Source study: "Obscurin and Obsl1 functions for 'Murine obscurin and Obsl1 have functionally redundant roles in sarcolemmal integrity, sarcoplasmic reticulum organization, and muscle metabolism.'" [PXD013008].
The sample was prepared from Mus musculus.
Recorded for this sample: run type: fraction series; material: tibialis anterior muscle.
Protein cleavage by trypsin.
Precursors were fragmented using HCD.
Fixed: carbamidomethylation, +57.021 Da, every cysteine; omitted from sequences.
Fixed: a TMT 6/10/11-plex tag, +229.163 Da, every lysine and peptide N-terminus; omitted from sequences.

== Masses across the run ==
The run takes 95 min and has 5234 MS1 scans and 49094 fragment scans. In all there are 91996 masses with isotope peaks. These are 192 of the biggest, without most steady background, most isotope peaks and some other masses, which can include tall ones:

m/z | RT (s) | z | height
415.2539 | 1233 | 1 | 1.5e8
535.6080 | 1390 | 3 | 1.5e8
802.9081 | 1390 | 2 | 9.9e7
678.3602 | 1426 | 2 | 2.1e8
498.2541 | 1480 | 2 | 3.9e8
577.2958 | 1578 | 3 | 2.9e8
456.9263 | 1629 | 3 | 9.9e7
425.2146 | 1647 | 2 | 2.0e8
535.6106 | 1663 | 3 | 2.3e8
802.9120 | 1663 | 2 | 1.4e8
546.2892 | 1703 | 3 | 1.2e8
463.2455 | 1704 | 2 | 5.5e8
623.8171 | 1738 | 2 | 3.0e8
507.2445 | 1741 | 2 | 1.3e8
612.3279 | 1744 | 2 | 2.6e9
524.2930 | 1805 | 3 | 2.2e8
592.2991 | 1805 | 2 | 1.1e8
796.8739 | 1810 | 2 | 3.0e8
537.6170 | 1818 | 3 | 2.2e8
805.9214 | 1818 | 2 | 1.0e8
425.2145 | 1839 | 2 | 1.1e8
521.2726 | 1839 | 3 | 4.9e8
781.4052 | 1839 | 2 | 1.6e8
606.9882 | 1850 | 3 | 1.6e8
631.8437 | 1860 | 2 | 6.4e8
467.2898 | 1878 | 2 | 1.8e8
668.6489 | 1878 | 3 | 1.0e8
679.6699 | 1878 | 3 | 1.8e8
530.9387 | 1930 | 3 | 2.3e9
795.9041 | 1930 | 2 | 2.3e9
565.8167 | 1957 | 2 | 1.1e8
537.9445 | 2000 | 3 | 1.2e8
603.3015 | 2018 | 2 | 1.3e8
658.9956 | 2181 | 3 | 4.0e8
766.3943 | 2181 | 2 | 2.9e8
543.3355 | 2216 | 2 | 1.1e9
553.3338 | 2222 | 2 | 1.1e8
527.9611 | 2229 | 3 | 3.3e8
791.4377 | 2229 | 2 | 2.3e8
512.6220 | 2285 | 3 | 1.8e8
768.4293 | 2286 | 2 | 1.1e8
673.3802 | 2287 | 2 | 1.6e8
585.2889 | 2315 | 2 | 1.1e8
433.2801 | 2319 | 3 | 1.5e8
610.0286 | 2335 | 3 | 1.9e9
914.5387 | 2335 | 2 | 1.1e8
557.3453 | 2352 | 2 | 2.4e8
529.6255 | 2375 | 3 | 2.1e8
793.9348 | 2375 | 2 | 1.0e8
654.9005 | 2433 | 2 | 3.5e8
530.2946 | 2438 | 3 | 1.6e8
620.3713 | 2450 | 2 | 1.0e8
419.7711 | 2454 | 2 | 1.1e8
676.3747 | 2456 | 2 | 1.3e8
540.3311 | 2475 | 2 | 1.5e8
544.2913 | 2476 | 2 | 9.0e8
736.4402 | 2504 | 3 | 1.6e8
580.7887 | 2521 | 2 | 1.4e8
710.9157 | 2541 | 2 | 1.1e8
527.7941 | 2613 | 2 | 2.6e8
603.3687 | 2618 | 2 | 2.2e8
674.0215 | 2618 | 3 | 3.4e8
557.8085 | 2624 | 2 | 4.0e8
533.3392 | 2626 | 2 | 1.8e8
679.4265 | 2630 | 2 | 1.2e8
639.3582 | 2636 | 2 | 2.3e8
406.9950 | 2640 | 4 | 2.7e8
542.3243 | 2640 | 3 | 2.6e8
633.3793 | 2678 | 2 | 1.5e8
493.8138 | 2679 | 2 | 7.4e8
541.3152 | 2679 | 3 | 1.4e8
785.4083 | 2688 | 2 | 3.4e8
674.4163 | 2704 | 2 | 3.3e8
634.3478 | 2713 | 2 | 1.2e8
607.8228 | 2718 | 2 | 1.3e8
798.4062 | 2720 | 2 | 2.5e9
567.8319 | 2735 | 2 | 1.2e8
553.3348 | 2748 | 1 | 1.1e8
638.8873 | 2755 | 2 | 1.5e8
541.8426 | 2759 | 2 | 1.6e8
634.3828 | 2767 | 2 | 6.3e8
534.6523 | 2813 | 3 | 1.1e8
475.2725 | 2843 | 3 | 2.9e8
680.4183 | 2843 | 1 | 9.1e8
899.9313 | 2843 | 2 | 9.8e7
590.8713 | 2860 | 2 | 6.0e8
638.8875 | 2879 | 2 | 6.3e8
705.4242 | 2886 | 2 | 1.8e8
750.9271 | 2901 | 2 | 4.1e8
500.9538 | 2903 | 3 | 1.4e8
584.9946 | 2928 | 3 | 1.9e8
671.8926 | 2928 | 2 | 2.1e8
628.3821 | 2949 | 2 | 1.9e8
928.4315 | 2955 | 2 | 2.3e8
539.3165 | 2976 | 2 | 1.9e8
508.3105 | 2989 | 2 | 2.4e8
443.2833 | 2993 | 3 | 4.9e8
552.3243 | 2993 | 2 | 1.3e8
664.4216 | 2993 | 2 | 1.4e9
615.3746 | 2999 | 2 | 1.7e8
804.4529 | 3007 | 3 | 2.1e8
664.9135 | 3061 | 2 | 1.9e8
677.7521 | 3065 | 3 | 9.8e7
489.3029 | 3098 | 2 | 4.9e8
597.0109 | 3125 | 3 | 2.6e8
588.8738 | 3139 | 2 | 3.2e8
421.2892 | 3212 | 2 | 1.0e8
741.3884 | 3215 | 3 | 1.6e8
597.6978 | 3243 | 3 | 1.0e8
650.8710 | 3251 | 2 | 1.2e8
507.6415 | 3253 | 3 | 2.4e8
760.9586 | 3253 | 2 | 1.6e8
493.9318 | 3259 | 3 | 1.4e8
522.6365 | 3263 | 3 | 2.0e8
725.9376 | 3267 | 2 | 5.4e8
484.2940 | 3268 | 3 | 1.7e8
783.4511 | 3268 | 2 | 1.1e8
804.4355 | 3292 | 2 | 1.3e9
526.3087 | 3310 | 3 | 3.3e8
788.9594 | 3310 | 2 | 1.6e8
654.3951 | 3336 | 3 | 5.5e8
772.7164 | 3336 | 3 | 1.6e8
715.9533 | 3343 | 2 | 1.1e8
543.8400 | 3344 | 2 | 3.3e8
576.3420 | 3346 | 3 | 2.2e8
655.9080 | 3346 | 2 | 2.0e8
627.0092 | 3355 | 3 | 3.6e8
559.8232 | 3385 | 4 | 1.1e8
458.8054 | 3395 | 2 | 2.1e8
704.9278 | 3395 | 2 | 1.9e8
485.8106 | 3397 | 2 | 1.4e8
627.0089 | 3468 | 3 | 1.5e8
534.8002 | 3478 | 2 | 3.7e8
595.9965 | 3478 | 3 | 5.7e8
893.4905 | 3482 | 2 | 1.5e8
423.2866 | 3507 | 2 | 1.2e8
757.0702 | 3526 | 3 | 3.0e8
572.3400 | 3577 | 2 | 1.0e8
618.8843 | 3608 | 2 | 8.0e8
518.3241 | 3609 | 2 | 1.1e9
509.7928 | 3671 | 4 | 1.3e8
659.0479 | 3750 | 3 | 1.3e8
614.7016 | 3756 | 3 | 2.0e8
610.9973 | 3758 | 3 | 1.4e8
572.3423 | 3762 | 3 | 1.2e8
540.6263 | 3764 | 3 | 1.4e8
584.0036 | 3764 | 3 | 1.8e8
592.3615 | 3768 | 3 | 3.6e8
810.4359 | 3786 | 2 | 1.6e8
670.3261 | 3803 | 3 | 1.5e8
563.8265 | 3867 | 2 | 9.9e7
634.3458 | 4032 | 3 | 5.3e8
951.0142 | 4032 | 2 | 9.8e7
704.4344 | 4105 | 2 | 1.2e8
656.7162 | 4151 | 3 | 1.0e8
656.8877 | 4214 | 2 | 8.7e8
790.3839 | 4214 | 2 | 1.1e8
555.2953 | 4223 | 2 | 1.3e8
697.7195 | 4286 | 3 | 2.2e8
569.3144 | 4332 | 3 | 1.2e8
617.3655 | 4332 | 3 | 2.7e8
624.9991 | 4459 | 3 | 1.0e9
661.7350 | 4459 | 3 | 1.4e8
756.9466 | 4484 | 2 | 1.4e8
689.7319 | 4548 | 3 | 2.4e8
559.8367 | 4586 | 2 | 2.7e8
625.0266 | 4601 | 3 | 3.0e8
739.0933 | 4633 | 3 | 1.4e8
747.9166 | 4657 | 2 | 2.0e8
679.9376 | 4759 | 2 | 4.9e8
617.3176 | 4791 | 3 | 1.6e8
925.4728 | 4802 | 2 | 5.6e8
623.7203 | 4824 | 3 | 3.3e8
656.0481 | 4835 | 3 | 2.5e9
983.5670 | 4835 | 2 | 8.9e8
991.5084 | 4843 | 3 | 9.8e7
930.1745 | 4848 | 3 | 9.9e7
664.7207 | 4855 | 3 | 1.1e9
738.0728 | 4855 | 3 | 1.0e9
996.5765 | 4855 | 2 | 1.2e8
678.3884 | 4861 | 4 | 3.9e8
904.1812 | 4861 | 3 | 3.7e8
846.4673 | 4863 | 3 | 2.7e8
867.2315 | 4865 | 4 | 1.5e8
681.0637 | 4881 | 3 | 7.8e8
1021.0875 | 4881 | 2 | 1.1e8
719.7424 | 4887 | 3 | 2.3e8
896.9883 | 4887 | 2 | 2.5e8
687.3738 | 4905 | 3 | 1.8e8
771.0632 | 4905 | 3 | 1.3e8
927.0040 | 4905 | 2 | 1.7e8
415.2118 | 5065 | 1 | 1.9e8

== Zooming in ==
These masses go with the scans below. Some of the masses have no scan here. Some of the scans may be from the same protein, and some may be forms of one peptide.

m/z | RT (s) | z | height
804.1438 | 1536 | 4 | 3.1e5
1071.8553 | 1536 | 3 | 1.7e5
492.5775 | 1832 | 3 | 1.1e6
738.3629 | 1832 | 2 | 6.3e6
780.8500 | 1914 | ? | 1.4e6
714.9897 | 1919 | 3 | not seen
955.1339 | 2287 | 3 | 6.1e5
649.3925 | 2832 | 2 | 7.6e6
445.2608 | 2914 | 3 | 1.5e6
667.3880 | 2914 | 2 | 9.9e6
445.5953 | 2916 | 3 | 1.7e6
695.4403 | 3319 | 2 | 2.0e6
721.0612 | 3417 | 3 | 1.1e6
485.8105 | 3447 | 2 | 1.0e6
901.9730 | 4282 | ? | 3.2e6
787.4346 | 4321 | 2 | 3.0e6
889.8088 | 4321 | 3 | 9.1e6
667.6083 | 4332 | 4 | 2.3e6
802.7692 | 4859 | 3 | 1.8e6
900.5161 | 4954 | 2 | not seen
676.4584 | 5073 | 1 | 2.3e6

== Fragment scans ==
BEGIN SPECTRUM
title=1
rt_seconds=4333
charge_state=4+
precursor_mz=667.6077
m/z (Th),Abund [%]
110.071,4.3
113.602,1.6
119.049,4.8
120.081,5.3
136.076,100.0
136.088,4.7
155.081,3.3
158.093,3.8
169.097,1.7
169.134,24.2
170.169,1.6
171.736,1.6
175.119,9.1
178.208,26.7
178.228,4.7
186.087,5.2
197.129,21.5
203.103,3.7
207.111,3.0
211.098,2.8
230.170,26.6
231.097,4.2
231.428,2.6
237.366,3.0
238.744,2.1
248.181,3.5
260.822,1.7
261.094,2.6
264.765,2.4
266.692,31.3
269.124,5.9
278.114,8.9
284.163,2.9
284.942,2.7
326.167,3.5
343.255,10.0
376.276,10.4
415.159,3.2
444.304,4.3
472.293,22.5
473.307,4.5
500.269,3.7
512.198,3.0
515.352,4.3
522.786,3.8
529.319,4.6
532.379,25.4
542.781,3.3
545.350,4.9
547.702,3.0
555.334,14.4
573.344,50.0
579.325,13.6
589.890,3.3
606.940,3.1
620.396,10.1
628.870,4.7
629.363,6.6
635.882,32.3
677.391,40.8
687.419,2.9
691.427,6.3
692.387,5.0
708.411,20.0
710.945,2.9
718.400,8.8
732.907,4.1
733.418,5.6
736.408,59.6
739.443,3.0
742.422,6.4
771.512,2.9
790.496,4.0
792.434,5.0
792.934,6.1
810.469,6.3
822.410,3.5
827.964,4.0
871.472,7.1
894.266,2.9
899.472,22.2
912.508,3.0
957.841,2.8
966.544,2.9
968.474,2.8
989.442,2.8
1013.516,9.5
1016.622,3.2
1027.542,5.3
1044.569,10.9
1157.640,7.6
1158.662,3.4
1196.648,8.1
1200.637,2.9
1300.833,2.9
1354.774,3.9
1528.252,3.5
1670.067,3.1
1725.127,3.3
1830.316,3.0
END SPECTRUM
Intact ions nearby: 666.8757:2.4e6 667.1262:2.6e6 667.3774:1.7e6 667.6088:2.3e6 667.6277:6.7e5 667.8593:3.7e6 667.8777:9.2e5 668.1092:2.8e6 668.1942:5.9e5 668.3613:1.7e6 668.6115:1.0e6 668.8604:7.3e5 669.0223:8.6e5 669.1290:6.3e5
Peak labels:
175.119 y1+ +R
532.379 y2+ +K
266.692 y2++
810.469 y4+ +YD
1044.569 y6+ +SF
522.786 y6++
1157.640 y7+ +I
579.325 y7++
628.870 y8++ +V
677.391 y9++ +P
792.434 y11++ +TE
827.964 y12++ +A
343.255 b1+ +L
472.293 b2+ +E
573.344 b3+ +T
736.408 b4+ +Y
899.472 b5+ +Y
1013.516 b6+ +N
158.093 y1-NH3+
515.352 y2-NH3+
1027.542 y6-NH3+
732.907 y10-H2O++
555.334 b3-H2O+
718.400 b4-H2O+
444.304 a2+
545.350 a3+
708.411 a4+
871.472 a5+
169.134 int. PV-CO
186.087 int. NA
197.129 int. PV
203.103 int. ET-CO
231.097 int. ET
278.114 int. YN
120.081 immonium F
136.076 immonium Y
230.170 intact tag
792.934 y11++ 13C
Interpretation: LETYYNATEPVISFYDKR
Est. probability: 0.99

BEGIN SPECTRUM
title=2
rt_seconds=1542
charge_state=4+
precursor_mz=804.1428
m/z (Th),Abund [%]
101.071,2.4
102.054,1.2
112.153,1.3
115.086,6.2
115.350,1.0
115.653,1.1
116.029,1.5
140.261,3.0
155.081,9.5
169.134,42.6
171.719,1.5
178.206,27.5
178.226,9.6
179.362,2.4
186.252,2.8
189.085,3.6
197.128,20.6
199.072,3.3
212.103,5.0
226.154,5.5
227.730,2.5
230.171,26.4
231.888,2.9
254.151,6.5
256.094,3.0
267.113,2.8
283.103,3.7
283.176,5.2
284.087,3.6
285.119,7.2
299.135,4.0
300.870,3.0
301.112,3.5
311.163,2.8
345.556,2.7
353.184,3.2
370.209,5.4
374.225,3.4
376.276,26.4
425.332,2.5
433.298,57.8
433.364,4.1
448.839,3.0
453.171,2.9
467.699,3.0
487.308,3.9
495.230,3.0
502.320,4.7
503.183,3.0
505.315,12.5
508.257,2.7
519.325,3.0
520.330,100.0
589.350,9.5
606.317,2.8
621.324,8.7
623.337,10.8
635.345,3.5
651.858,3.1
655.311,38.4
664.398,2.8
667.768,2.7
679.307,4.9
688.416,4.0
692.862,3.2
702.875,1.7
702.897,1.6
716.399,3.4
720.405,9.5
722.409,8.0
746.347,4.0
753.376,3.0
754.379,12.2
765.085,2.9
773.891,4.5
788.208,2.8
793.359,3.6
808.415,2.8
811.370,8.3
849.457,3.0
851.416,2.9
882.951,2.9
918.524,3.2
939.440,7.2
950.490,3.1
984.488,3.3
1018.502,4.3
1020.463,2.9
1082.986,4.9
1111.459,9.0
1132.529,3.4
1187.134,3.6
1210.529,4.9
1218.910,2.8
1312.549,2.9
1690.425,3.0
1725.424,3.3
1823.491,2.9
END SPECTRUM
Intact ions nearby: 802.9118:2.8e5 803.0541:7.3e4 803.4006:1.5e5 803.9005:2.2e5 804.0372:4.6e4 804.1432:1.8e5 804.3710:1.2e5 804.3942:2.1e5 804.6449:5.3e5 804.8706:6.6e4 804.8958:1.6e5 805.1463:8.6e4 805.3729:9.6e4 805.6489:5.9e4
Peak labels:
376.276 y1+ +K
505.315 y2+ +E
720.405 y4+ +SQ
849.457 y5+ +E
374.225 b2+ +SG
746.347 b5+ +ENE
651.858 b8++ +AQK
773.891 b10++ +ED
939.440 b13++ +SED
1082.986 b16++ +TGE
487.308 y2-H2O+
808.415 b11-H2O++
101.071 immonium Q
102.054 immonium E
230.171 intact tag
Interpretation: SGENEAQKEDSEDTGELSESQEK
Est. probability: 0.90

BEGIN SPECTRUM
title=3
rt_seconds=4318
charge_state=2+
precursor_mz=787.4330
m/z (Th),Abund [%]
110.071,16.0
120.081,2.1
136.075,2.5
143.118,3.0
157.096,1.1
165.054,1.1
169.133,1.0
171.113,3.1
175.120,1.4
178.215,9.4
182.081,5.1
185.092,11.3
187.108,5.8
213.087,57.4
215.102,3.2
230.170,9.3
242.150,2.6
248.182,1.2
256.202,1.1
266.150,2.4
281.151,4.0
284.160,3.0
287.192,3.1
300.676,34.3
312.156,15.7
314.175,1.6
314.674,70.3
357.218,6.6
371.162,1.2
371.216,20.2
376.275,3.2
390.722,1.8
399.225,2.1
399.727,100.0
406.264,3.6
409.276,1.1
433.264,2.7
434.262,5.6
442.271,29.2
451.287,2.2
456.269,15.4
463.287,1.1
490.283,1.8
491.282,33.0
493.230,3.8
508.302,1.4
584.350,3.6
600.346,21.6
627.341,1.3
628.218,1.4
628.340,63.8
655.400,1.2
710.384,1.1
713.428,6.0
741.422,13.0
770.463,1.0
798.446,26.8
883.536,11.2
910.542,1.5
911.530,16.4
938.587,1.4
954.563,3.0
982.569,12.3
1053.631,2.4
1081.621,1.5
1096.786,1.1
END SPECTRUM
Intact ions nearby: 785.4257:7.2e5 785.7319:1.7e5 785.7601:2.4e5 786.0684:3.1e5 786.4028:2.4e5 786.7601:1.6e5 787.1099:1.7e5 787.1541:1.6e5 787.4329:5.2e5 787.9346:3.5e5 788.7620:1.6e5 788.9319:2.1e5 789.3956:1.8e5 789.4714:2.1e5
Peak labels:
182.081 y1+ +Y
281.151 y2+ +V
493.230 y4+ +PD
287.192 b1+ +G
434.262 b2+ +F
491.282 b3+ +G
628.340 b4+ +H
741.422 b5+ +I
798.446 b6+ +G
399.727 b6++
911.530 b7+ +I
456.269 b7++
982.569 b8+ +A
390.722 b6-H2O++
406.264 a2+
463.287 a3+
600.346 a4+
713.428 a5+
883.536 a7+
143.118 int. IG-CO
171.113 int. IG
185.092 int. PD-CO
187.108 int. DV-CO
213.087 int. PD
215.102 int. DV
242.150 int. GIA
312.156 int. VPD
110.071 immonium H
120.081 immonium F
136.075 immonium Y
230.170 intact tag
Interpretation: GFGHIGIAVPDVY
Est. probability: 0.99

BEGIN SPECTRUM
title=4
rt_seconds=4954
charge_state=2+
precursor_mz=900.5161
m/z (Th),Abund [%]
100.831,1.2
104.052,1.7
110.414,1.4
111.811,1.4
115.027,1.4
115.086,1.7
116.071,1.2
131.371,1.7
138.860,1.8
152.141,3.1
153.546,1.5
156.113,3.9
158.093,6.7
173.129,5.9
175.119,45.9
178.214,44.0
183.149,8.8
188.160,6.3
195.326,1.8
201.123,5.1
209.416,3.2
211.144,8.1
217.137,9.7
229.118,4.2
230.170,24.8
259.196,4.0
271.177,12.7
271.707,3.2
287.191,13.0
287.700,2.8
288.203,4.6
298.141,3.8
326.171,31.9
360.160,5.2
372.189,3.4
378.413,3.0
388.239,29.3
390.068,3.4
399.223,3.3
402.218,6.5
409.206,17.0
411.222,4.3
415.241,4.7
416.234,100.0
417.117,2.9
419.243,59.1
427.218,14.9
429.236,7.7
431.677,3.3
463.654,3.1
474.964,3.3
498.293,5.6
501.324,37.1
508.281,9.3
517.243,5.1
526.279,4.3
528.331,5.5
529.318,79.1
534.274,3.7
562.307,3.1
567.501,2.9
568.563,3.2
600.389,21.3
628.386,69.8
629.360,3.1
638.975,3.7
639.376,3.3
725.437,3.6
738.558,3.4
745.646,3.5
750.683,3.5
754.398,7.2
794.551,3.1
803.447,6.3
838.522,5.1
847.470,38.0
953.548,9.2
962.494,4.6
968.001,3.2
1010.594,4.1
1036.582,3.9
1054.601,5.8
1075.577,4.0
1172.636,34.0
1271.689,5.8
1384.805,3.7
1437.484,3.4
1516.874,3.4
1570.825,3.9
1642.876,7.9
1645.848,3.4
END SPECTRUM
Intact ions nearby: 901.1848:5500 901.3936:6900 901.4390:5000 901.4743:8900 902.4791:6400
Peak labels:
175.119 y1+ +R
288.203 y2+ +L
419.243 y3+ +M
534.274 y4+ +D
847.470 y7+ +TVL
962.494 y8+ +D
1075.577 y9+ +L
1172.636 y10+ +P
1271.689 y11+ +V
287.191 b1+ +G
416.234 b2+ +E
529.318 b3+ +L
628.386 b4+ +V
725.437 b5+ +P
838.522 b6+ +L
953.548 b7+ +D
1054.601 b8+ +T
158.093 y1-NH3+
271.177 y2-NH3+
402.218 y3-NH3+
517.243 y4-NH3+
1036.582 b8-H2O+
259.196 a1+
388.239 a2+
501.324 a3+
600.389 a4+
173.129 int. TV-CO
183.149 int. PL-CO
201.123 int. TV
211.144 int. PL
229.118 int. LD
326.171 int. PLD
360.160 int. LDM
427.218 int. PLDT
429.236 int. LDTV
104.052 immonium M
230.170 intact tag
Interpretation: GELVPLDTVLDMLR
Est. probability: 0.90

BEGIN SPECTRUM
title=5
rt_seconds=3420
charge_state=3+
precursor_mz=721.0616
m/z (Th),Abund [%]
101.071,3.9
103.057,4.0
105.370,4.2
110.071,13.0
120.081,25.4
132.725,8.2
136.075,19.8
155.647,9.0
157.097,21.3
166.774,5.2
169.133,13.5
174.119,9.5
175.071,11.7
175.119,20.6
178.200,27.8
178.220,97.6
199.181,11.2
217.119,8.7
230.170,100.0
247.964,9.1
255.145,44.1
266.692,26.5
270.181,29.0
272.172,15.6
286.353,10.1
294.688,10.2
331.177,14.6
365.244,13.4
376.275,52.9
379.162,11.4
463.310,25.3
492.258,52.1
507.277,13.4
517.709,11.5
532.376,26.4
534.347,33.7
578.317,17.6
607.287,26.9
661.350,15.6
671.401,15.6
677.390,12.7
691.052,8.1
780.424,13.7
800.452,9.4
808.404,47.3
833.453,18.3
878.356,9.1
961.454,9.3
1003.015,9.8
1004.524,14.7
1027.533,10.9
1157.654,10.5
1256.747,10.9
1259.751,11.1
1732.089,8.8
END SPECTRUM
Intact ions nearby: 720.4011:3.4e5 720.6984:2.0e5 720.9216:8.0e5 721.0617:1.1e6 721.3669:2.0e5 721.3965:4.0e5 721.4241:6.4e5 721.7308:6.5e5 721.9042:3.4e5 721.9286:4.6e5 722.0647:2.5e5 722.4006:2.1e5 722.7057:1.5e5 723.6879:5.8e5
Relative to scan 1, the neutral mass is about 506.24 Da lighter. Shared peaks include that scan's y1+, y2+, y2++, y7+ and y9++. Shifted by that mass: that scan's b6+ to 507.277 (b2+ here).
Peak labels:
175.119 y1+ +R
532.376 y2+ +K
266.692 y2++
1157.654 y7+
677.390 y9++ +PV
507.277 b2+ +YN
578.317 b3+ +A
808.404 b5+ +TE
1004.524 b7+ +PV
1027.533 y6-NH3+
661.350 b4-H2O+
120.081 immonium F
136.075 immonium Y
230.170 intact tag
Interpretation: YNATEPVISFYDKR
Est. probability: 0.85

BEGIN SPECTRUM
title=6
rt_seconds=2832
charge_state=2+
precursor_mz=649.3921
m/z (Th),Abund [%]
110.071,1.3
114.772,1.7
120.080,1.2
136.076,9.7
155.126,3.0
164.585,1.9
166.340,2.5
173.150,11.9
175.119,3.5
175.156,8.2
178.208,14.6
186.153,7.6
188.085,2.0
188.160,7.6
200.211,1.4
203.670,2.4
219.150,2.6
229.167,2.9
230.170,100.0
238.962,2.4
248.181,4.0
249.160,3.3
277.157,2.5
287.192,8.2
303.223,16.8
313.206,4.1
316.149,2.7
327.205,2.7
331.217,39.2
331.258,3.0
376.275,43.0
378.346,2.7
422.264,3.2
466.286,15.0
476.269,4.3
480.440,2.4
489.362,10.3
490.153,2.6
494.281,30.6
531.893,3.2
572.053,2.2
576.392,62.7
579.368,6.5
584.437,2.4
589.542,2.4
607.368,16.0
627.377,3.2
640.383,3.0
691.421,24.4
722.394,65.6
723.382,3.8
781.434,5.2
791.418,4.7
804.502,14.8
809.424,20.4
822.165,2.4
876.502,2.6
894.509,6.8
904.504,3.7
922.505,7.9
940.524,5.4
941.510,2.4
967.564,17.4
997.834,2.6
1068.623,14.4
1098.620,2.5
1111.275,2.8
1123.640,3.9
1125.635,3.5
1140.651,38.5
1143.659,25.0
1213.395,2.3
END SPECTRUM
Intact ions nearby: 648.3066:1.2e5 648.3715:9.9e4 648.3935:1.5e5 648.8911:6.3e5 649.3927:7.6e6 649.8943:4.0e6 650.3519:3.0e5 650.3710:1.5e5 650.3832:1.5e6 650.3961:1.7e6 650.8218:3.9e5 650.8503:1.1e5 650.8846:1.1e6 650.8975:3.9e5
Peak labels:
376.275 y1+ +K
489.362 y2+ +L
576.392 y3+ +S
691.421 y4+ +D
804.502 y5+ +L
967.564 y6+ +Y
331.217 b1+ +T
494.281 b2+ +Y
607.368 b3+ +L
722.394 b4+ +D
809.424 b5+ +S
922.505 b6+ +L
476.269 b2-H2O+
791.418 b5-H2O+
904.504 b6-H2O+
303.223 a1+
466.286 a2+
579.368 a3+
781.434 a5+
894.509 a6+
640.383 precursor-H2O++
249.160 int. YL-CO
277.157 int. YL
316.149 int. LDS
136.076 immonium Y
230.170 intact tag
Interpretation: TYLDSLK
Est. probability: 0.99

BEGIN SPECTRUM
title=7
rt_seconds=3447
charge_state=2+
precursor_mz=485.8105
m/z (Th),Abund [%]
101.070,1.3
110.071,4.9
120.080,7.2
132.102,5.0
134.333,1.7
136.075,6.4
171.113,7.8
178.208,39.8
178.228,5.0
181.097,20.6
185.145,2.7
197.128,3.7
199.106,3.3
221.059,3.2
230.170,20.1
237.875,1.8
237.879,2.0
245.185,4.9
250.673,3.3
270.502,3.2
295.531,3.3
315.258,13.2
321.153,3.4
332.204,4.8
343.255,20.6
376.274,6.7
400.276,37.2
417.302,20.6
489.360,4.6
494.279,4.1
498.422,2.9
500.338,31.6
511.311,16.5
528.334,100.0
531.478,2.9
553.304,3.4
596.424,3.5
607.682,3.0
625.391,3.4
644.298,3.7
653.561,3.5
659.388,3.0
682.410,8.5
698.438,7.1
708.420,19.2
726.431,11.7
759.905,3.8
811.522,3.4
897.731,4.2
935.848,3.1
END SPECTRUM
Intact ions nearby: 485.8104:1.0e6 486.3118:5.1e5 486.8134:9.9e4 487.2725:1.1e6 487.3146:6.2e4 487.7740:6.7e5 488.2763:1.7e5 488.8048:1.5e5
Peak labels:
132.102 y1+ +L
245.185 y2+ +L
343.255 b1+ +I
400.276 b2+ +G
528.334 b3+ +Q
625.391 b4+ +P
726.431 b5+ +T
511.311 b3-NH3+
708.420 b5-H2O+
315.258 a1+
500.338 a3+
698.438 a5+
171.113 int. PT-CO
181.097 int. PT-H2O
199.106 int. PT
101.070 immonium Q
230.170 intact tag
Interpretation: IGQPTLL
Est. probability: 0.98

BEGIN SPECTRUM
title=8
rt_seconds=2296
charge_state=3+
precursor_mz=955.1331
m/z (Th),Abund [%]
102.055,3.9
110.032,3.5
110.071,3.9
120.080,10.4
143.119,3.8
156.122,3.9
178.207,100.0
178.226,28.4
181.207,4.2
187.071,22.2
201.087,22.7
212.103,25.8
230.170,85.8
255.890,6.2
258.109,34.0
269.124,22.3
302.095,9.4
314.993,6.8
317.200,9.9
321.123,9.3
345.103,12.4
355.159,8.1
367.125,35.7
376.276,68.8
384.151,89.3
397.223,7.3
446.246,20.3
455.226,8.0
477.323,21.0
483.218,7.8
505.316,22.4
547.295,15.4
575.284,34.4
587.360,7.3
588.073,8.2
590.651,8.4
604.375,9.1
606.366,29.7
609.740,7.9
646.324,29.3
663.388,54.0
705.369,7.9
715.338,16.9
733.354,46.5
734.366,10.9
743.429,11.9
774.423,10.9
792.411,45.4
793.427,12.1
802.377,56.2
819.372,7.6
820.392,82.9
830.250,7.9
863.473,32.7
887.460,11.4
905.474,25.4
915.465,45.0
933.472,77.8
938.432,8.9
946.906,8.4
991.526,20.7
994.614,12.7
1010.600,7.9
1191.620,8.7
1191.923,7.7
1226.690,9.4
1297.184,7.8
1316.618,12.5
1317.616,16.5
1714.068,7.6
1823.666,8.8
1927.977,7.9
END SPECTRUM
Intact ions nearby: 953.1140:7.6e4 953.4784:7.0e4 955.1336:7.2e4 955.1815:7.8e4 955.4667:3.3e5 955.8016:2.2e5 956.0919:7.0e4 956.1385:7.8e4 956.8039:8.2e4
Peak labels:
376.276 y1+ +K
505.316 y2+ +E
606.366 y3+ +T
663.388 y4+ +G
863.473 y6+ +AE
991.526 y8+ +GA
1191.620 y10+ +AE
317.200 b1+ +S
446.246 b2+ +E
575.284 b3+ +E
646.324 b4+ +A
733.354 b5+ +S
820.392 b6+ +S
933.472 b7+ +L
1316.618 b11+
774.423 y5-H2O+
715.338 b5-H2O+
802.377 b6-H2O+
915.465 b7-H2O+
547.295 a3+
905.474 a7+
187.071 int. GE
201.087 int. EA
212.103 int. PN
258.109 int. AGE
269.124 int. PNG
384.151 int. PNGD
483.218 int. PNGDV
102.055 immonium E
230.170 intact tag
1317.616 b11+ 13C
Interpretation: SEEASSLPNGDVAGEAEGAAEGTEK
Est. probability: 0.99

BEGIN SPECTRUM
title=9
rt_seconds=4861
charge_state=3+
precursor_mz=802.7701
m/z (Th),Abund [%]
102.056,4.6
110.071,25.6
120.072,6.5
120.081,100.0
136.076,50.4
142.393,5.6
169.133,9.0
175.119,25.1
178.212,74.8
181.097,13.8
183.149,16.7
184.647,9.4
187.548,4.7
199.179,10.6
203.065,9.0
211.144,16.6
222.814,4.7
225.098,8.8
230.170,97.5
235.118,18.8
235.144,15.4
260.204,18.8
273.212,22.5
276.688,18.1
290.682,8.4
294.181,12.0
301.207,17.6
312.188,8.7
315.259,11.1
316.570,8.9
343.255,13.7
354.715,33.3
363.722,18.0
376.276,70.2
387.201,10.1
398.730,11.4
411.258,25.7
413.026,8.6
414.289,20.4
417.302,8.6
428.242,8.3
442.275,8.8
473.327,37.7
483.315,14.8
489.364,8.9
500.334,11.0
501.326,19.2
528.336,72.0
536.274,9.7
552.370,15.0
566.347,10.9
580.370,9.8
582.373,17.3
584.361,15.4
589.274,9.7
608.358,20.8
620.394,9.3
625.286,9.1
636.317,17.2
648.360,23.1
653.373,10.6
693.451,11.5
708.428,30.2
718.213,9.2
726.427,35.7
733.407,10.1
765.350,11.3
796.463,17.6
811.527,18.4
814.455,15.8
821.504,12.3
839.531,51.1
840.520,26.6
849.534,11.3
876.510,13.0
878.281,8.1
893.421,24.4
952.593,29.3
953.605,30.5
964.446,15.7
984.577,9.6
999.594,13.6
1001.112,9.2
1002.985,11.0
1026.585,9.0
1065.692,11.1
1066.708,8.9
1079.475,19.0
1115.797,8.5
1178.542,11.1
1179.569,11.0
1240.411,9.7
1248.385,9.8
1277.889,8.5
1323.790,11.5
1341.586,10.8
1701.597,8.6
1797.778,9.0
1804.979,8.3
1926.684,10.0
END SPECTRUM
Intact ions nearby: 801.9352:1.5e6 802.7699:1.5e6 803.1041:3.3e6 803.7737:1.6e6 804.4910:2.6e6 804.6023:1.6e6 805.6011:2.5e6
Relative to scan 7, the neutral mass is about 1435.68 Da heavier. The peaks in common include that scan's b1+, b3+ and b5+.
Peak labels:
175.119 y1+ +R
636.317 y5+
765.350 y6+ +E
893.421 y8+ +GA
964.446 y9+ +A
1079.475 y10+ +D
1178.542 y11+ +V
1341.586 y12+ +Y
343.255 b1+ +I
528.336 b3+ +GQ
726.427 b5+ +PT
839.531 b6+ +L
952.593 b7+ +L
1065.692 b8+ +L
387.201 y3-NH3+
608.358 b4-NH3+
708.428 b5-H2O+
821.504 b6-H2O+
315.259 a1+
500.334 a3+
811.527 a6+
102.056 immonium E
136.076 immonium Y
230.170 intact tag
Interpretation: IGQPTLLLYVDAGAETMTQR
Est. probability: 0.99

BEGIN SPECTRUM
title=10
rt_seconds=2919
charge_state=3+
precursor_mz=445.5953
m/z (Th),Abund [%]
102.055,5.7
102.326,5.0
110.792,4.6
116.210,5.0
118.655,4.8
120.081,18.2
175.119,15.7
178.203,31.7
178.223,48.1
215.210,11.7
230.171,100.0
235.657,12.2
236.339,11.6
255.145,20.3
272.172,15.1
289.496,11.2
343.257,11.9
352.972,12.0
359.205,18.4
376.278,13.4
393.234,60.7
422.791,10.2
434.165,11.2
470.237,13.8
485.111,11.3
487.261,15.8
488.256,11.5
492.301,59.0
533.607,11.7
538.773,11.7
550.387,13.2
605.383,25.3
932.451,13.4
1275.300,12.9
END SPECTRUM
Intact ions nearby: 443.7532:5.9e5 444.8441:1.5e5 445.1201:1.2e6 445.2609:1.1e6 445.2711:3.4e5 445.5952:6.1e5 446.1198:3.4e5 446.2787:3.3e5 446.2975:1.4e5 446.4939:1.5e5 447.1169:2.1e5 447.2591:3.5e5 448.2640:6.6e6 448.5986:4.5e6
Peak labels:
175.119 y1+ +R
272.172 y2+ +P
359.205 y3+ +S
487.261 y4+ +Q
393.234 b1+ +Y
492.301 b2+ +V
605.383 b3+ +L
255.145 y2-NH3+
470.237 y4-NH3+
102.055 immonium E
230.171 intact tag
Interpretation: YVLELQSPR at M+1
Est. probability: 0.99

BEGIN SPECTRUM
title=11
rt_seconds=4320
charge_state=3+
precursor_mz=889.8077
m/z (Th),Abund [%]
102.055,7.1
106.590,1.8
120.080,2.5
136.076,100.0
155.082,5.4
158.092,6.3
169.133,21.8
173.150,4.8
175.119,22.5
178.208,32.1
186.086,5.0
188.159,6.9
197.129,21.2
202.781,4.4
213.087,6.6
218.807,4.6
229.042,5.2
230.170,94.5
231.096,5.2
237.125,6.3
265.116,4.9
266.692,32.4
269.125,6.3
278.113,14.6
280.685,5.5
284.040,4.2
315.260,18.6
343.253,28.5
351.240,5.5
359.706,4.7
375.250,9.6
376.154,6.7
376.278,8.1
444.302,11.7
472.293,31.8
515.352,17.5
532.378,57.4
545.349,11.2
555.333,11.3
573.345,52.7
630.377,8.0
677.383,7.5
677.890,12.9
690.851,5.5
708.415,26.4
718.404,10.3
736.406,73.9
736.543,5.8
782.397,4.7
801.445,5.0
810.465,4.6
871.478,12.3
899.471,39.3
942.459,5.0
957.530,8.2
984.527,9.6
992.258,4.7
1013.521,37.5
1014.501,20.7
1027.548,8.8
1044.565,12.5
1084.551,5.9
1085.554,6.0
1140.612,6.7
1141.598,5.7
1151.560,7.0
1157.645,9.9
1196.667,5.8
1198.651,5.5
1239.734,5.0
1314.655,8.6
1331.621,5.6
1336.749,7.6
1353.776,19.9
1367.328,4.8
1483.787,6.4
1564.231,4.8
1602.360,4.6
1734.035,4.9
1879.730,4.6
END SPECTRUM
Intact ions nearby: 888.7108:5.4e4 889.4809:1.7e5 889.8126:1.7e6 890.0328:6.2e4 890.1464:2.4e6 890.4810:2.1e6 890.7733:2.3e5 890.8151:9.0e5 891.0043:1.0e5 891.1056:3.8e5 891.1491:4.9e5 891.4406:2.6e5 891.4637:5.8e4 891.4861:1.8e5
Same neutral mass as scan 1, in a different charge state and at about the same time. The peaks in common include scan 1's b6+, y1+, y2+, y2++, y4+, y6+, y7+ and y9++.
Peak labels:
175.119 y1+ +R
532.378 y2+ +K
266.692 y2++
810.465 y4+ +YD
957.530 y5+ +F
1044.565 y6+ +S
1157.645 y7+ +I
1353.776 y9+ +PV
677.383 y9++
343.253 b1+ +L
472.293 b2+ +E
573.345 b3+ +T
736.406 b4+ +Y
899.471 b5+ +Y
1013.521 b6+ +N
1084.551 b7+ +A
1314.655 b9+ +TE
158.092 y1-NH3+
515.352 y2-NH3+
630.377 y3-NH3+
1027.548 y6-NH3+
1140.612 y7-NH3+
1336.749 y9-NH3+
555.333 b3-H2O+
718.404 b4-H2O+
315.260 a1+
444.302 a2+
545.349 a3+
708.415 a4+
871.478 a5+
169.133 int. PV-CO
186.086 int. NA
197.129 int. PV
213.087 int. ET-H2O
231.096 int. ET
237.125 int. TY-CO
265.116 int. TY
278.113 int. YN
102.055 immonium E
120.080 immonium F
136.076 immonium Y
230.170 intact tag
1085.554 b7+ 13C
Interpretation: LETYYNATEPVISFYDKR
Est. probability: 0.99

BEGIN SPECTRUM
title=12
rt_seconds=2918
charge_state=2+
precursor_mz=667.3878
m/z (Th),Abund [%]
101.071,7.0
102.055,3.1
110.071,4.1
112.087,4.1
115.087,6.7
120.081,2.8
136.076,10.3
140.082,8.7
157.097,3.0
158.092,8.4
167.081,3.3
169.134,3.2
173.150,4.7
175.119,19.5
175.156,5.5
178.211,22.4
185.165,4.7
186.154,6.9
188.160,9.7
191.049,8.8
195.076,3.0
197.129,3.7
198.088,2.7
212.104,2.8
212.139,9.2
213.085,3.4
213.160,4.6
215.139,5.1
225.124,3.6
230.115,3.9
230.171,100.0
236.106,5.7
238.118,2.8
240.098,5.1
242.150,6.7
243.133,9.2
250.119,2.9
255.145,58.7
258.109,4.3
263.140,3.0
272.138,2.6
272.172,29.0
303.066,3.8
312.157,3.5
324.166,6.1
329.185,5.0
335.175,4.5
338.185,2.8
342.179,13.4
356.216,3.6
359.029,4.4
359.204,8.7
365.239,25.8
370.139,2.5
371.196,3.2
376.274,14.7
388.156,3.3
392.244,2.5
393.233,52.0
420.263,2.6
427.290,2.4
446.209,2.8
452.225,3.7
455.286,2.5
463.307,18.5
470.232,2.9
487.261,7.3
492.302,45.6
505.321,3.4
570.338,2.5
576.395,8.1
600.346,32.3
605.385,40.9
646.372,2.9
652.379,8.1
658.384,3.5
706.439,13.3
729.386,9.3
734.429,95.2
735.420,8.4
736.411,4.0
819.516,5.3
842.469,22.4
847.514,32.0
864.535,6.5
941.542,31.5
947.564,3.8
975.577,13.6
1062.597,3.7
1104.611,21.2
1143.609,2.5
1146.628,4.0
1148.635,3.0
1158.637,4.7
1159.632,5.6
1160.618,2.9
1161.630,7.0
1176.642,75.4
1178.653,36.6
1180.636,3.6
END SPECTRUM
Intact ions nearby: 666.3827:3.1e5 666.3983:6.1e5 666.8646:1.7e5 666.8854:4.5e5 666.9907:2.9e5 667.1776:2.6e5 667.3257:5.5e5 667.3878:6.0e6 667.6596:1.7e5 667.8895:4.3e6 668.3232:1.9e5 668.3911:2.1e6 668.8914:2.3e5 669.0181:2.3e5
Peak labels:
175.119 y1+ +R
272.172 y2+ +P
359.204 y3+ +S
487.261 y4+ +Q
600.346 y5+ +L
729.386 y6+ +E
842.469 y7+ +L
941.542 y8+ +V
393.233 b1+ +Y
492.302 b2+ +V
605.385 b3+ +L
734.429 b4+ +E
847.514 b5+ +L
975.577 b6+ +Q
1062.597 b7+ +S
158.092 y1-NH3+
255.145 y2-NH3+
342.179 y3-NH3+
470.232 y4-NH3+
365.239 a1+
706.439 a4+
819.516 a5+
658.384 precursor-H2O++
185.165 int. VL-CO
213.160 int. VL
215.139 int. LE-CO
225.124 int. LE-H2O
242.150 int. LQ
243.133 int. LE
356.216 int. LEL
371.196 int. ELQ
455.286 int. VLEL
101.071 immonium Q
102.055 immonium E
112.087 immonium R-NH3
136.076 immonium Y
230.171 intact tag
Interpretation: YVLELQSPR
Est. probability: 0.99

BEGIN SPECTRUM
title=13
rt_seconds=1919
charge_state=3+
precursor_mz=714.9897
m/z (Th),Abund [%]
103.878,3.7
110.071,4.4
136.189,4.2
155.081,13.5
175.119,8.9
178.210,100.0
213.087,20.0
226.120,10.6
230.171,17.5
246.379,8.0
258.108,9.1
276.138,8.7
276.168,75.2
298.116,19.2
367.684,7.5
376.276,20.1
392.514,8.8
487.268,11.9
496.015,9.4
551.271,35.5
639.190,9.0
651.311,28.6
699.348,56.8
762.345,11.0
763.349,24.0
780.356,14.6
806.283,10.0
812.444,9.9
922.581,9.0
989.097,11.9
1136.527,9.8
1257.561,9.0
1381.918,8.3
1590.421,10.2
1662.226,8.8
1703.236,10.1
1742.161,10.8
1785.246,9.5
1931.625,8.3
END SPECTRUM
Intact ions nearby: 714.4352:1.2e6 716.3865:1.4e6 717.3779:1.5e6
Peak labels:
175.119 y1+ +R
276.168 y2+ +T
651.311 y5+ +PYD
780.356 y6+ +E
551.271 b3+ +SSM[Oxidation]
763.349 b5+ +PD
762.345 y6-H2O+
699.348 b5-CH4SO+
226.120 int. PGA
230.171 intact tag
Interpretation: SSM[Oxidation]PDLPGAM[Oxidation]DEPYDTR
Est. probability: 0.90

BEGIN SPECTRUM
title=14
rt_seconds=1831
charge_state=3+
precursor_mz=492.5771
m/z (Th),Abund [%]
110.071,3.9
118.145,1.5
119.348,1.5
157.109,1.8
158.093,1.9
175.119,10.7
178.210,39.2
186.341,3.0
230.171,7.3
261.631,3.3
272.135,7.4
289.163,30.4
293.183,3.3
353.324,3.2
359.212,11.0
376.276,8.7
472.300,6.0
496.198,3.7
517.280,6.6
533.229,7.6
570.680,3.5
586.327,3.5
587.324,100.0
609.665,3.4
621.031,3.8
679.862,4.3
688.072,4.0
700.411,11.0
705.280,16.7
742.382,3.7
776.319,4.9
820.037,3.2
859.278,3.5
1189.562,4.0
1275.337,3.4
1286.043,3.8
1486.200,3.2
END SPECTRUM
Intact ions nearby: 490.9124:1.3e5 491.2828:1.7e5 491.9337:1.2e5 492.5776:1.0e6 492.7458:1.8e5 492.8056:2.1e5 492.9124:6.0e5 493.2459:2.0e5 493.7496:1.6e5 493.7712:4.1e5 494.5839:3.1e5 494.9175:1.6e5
Peak labels:
175.119 y1+ +R
289.163 y2+ +N
533.229 y4+ +ED
705.280 y6+ +GD
776.319 y7+ +A
359.212 b1+ +E
472.300 b2+ +L
587.324 b3+ +D
700.411 b4+ +I
157.109 y1-H2O+
158.093 y1-NH3+
272.135 y2-NH3+
230.171 intact tag
Interpretation: ELDIAGDEDNR
Est. probability: 0.99

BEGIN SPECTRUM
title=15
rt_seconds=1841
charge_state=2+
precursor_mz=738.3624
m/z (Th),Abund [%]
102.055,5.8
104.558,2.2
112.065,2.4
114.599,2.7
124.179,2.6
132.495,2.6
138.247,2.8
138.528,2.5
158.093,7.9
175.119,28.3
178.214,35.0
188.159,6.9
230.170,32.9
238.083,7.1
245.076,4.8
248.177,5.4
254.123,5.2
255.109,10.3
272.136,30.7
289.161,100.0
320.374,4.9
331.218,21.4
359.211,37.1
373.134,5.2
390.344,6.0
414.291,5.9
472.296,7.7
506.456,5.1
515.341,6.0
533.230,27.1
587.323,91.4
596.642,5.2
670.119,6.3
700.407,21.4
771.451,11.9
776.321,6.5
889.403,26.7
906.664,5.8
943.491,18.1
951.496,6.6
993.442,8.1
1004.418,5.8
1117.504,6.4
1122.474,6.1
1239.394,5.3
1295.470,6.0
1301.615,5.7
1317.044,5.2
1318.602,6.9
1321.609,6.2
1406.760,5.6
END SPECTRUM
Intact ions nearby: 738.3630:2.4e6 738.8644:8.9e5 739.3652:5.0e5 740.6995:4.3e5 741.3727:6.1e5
The same neutral mass as scan 14, in a different charge state and at about the same time. The peaks in common include scan 14's b1+, b2+, b3+, b4+, y1+, y2+, y4+ and y7+.
Peak labels:
175.119 y1+ +R
289.161 y2+ +N
533.230 y4+ +ED
776.321 y7+ +AGD
889.403 y8+ +I
1004.418 y9+ +D
1117.504 y10+ +L
359.211 b1+ +E
472.296 b2+ +L
587.323 b3+ +D
700.407 b4+ +I
771.451 b5+ +A
943.491 b7+ +GD
1301.615 b10+ +EDN
158.093 y1-NH3+
272.136 y2-NH3+
331.218 a1+
245.076 int. DE
373.134 int. AGDE
102.055 immonium E
230.170 intact tag
Interpretation: ELDIAGDEDNR
Est. probability: 0.99

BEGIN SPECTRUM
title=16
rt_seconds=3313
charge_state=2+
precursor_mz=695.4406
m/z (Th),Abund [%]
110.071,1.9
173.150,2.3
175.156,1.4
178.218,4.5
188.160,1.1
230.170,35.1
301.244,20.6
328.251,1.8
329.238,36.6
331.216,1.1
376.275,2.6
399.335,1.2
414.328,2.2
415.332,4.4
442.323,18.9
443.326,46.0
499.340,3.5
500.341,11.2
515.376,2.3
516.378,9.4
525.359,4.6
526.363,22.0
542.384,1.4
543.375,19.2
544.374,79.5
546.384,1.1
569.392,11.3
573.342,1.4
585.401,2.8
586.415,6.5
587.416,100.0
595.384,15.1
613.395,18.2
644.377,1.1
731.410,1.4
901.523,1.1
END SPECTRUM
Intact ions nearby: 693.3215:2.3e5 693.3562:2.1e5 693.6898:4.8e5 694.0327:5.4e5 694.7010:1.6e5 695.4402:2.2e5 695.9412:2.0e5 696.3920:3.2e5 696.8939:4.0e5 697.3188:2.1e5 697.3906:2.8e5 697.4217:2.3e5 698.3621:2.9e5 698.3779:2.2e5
Peak labels:
376.275 y1+ +K
546.384 y3+ +GL
331.216 b1+ +T
573.342 b3+ +LE
644.377 b4+ +A
731.410 b5+ +S
901.523 b7+ +LG
230.170 intact tag
Interpretation: TLEASLGLK
Est. probability: 0.90

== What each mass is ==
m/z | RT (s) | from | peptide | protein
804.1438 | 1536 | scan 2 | SGENEAQKEDSEDTGELSESQEK | Sh3bgr
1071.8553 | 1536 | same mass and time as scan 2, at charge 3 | SGENEAQKEDSEDTGELSESQEK | Sh3bgr
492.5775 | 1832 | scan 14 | ELDIAGDEDNR | Sh3bgr
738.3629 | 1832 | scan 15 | ELDIAGDEDNR | Sh3bgr
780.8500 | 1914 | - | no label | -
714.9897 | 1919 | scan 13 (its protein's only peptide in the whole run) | SSM[Oxidation]PDLPGAM[Oxidation]DEPYDTR | Kyat1 (rests on one peptide)
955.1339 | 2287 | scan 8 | SEEASSLPNGDVAGEAEGAAEGTEK | Sh3bgr
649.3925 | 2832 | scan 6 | TYLDSLK | Ak1
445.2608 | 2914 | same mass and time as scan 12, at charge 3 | YVLELQSPR | Pdlim7
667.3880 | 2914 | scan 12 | YVLELQSPR | Pdlim7
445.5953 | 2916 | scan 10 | YVLELQSPR at M+1 | Pdlim7
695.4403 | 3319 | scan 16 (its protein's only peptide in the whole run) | TLEASLGLK | Tor1aip1 (rests on one peptide)
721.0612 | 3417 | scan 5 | YNATEPVISFYDKR | Ak1
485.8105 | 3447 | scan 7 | IGQPTLL | Ak1
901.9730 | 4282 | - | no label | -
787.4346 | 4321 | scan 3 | GFGHIGIAVPDVY | Glo1
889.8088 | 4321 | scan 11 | LETYYNATEPVISFYDKR | Ak1
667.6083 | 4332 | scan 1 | LETYYNATEPVISFYDKR | Ak1
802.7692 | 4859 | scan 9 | IGQPTLLLYVDAGAETMTQR | Ak1
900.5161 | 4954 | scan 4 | GELVPLDTVLDMLR | Ak1
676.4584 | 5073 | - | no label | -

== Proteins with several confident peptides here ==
- Scans 1, 4, 5, 6, 7, 9 and 11: 6 peptides of Adenylate kinase isoenzyme 1 (Ak1, Q9R0Y5). These scans cover residues 64-77, 109-128, 150-167 and 188-194 of its 194 residues.
- Scans 2, 8, 14 and 15: 3 peptides of SH3 domain-binding glutamic acid-rich protein (Sh3bgr, Q9WUZ7). These scans cover residues 36-46, 108-132 and 136-158 of its 214 residues.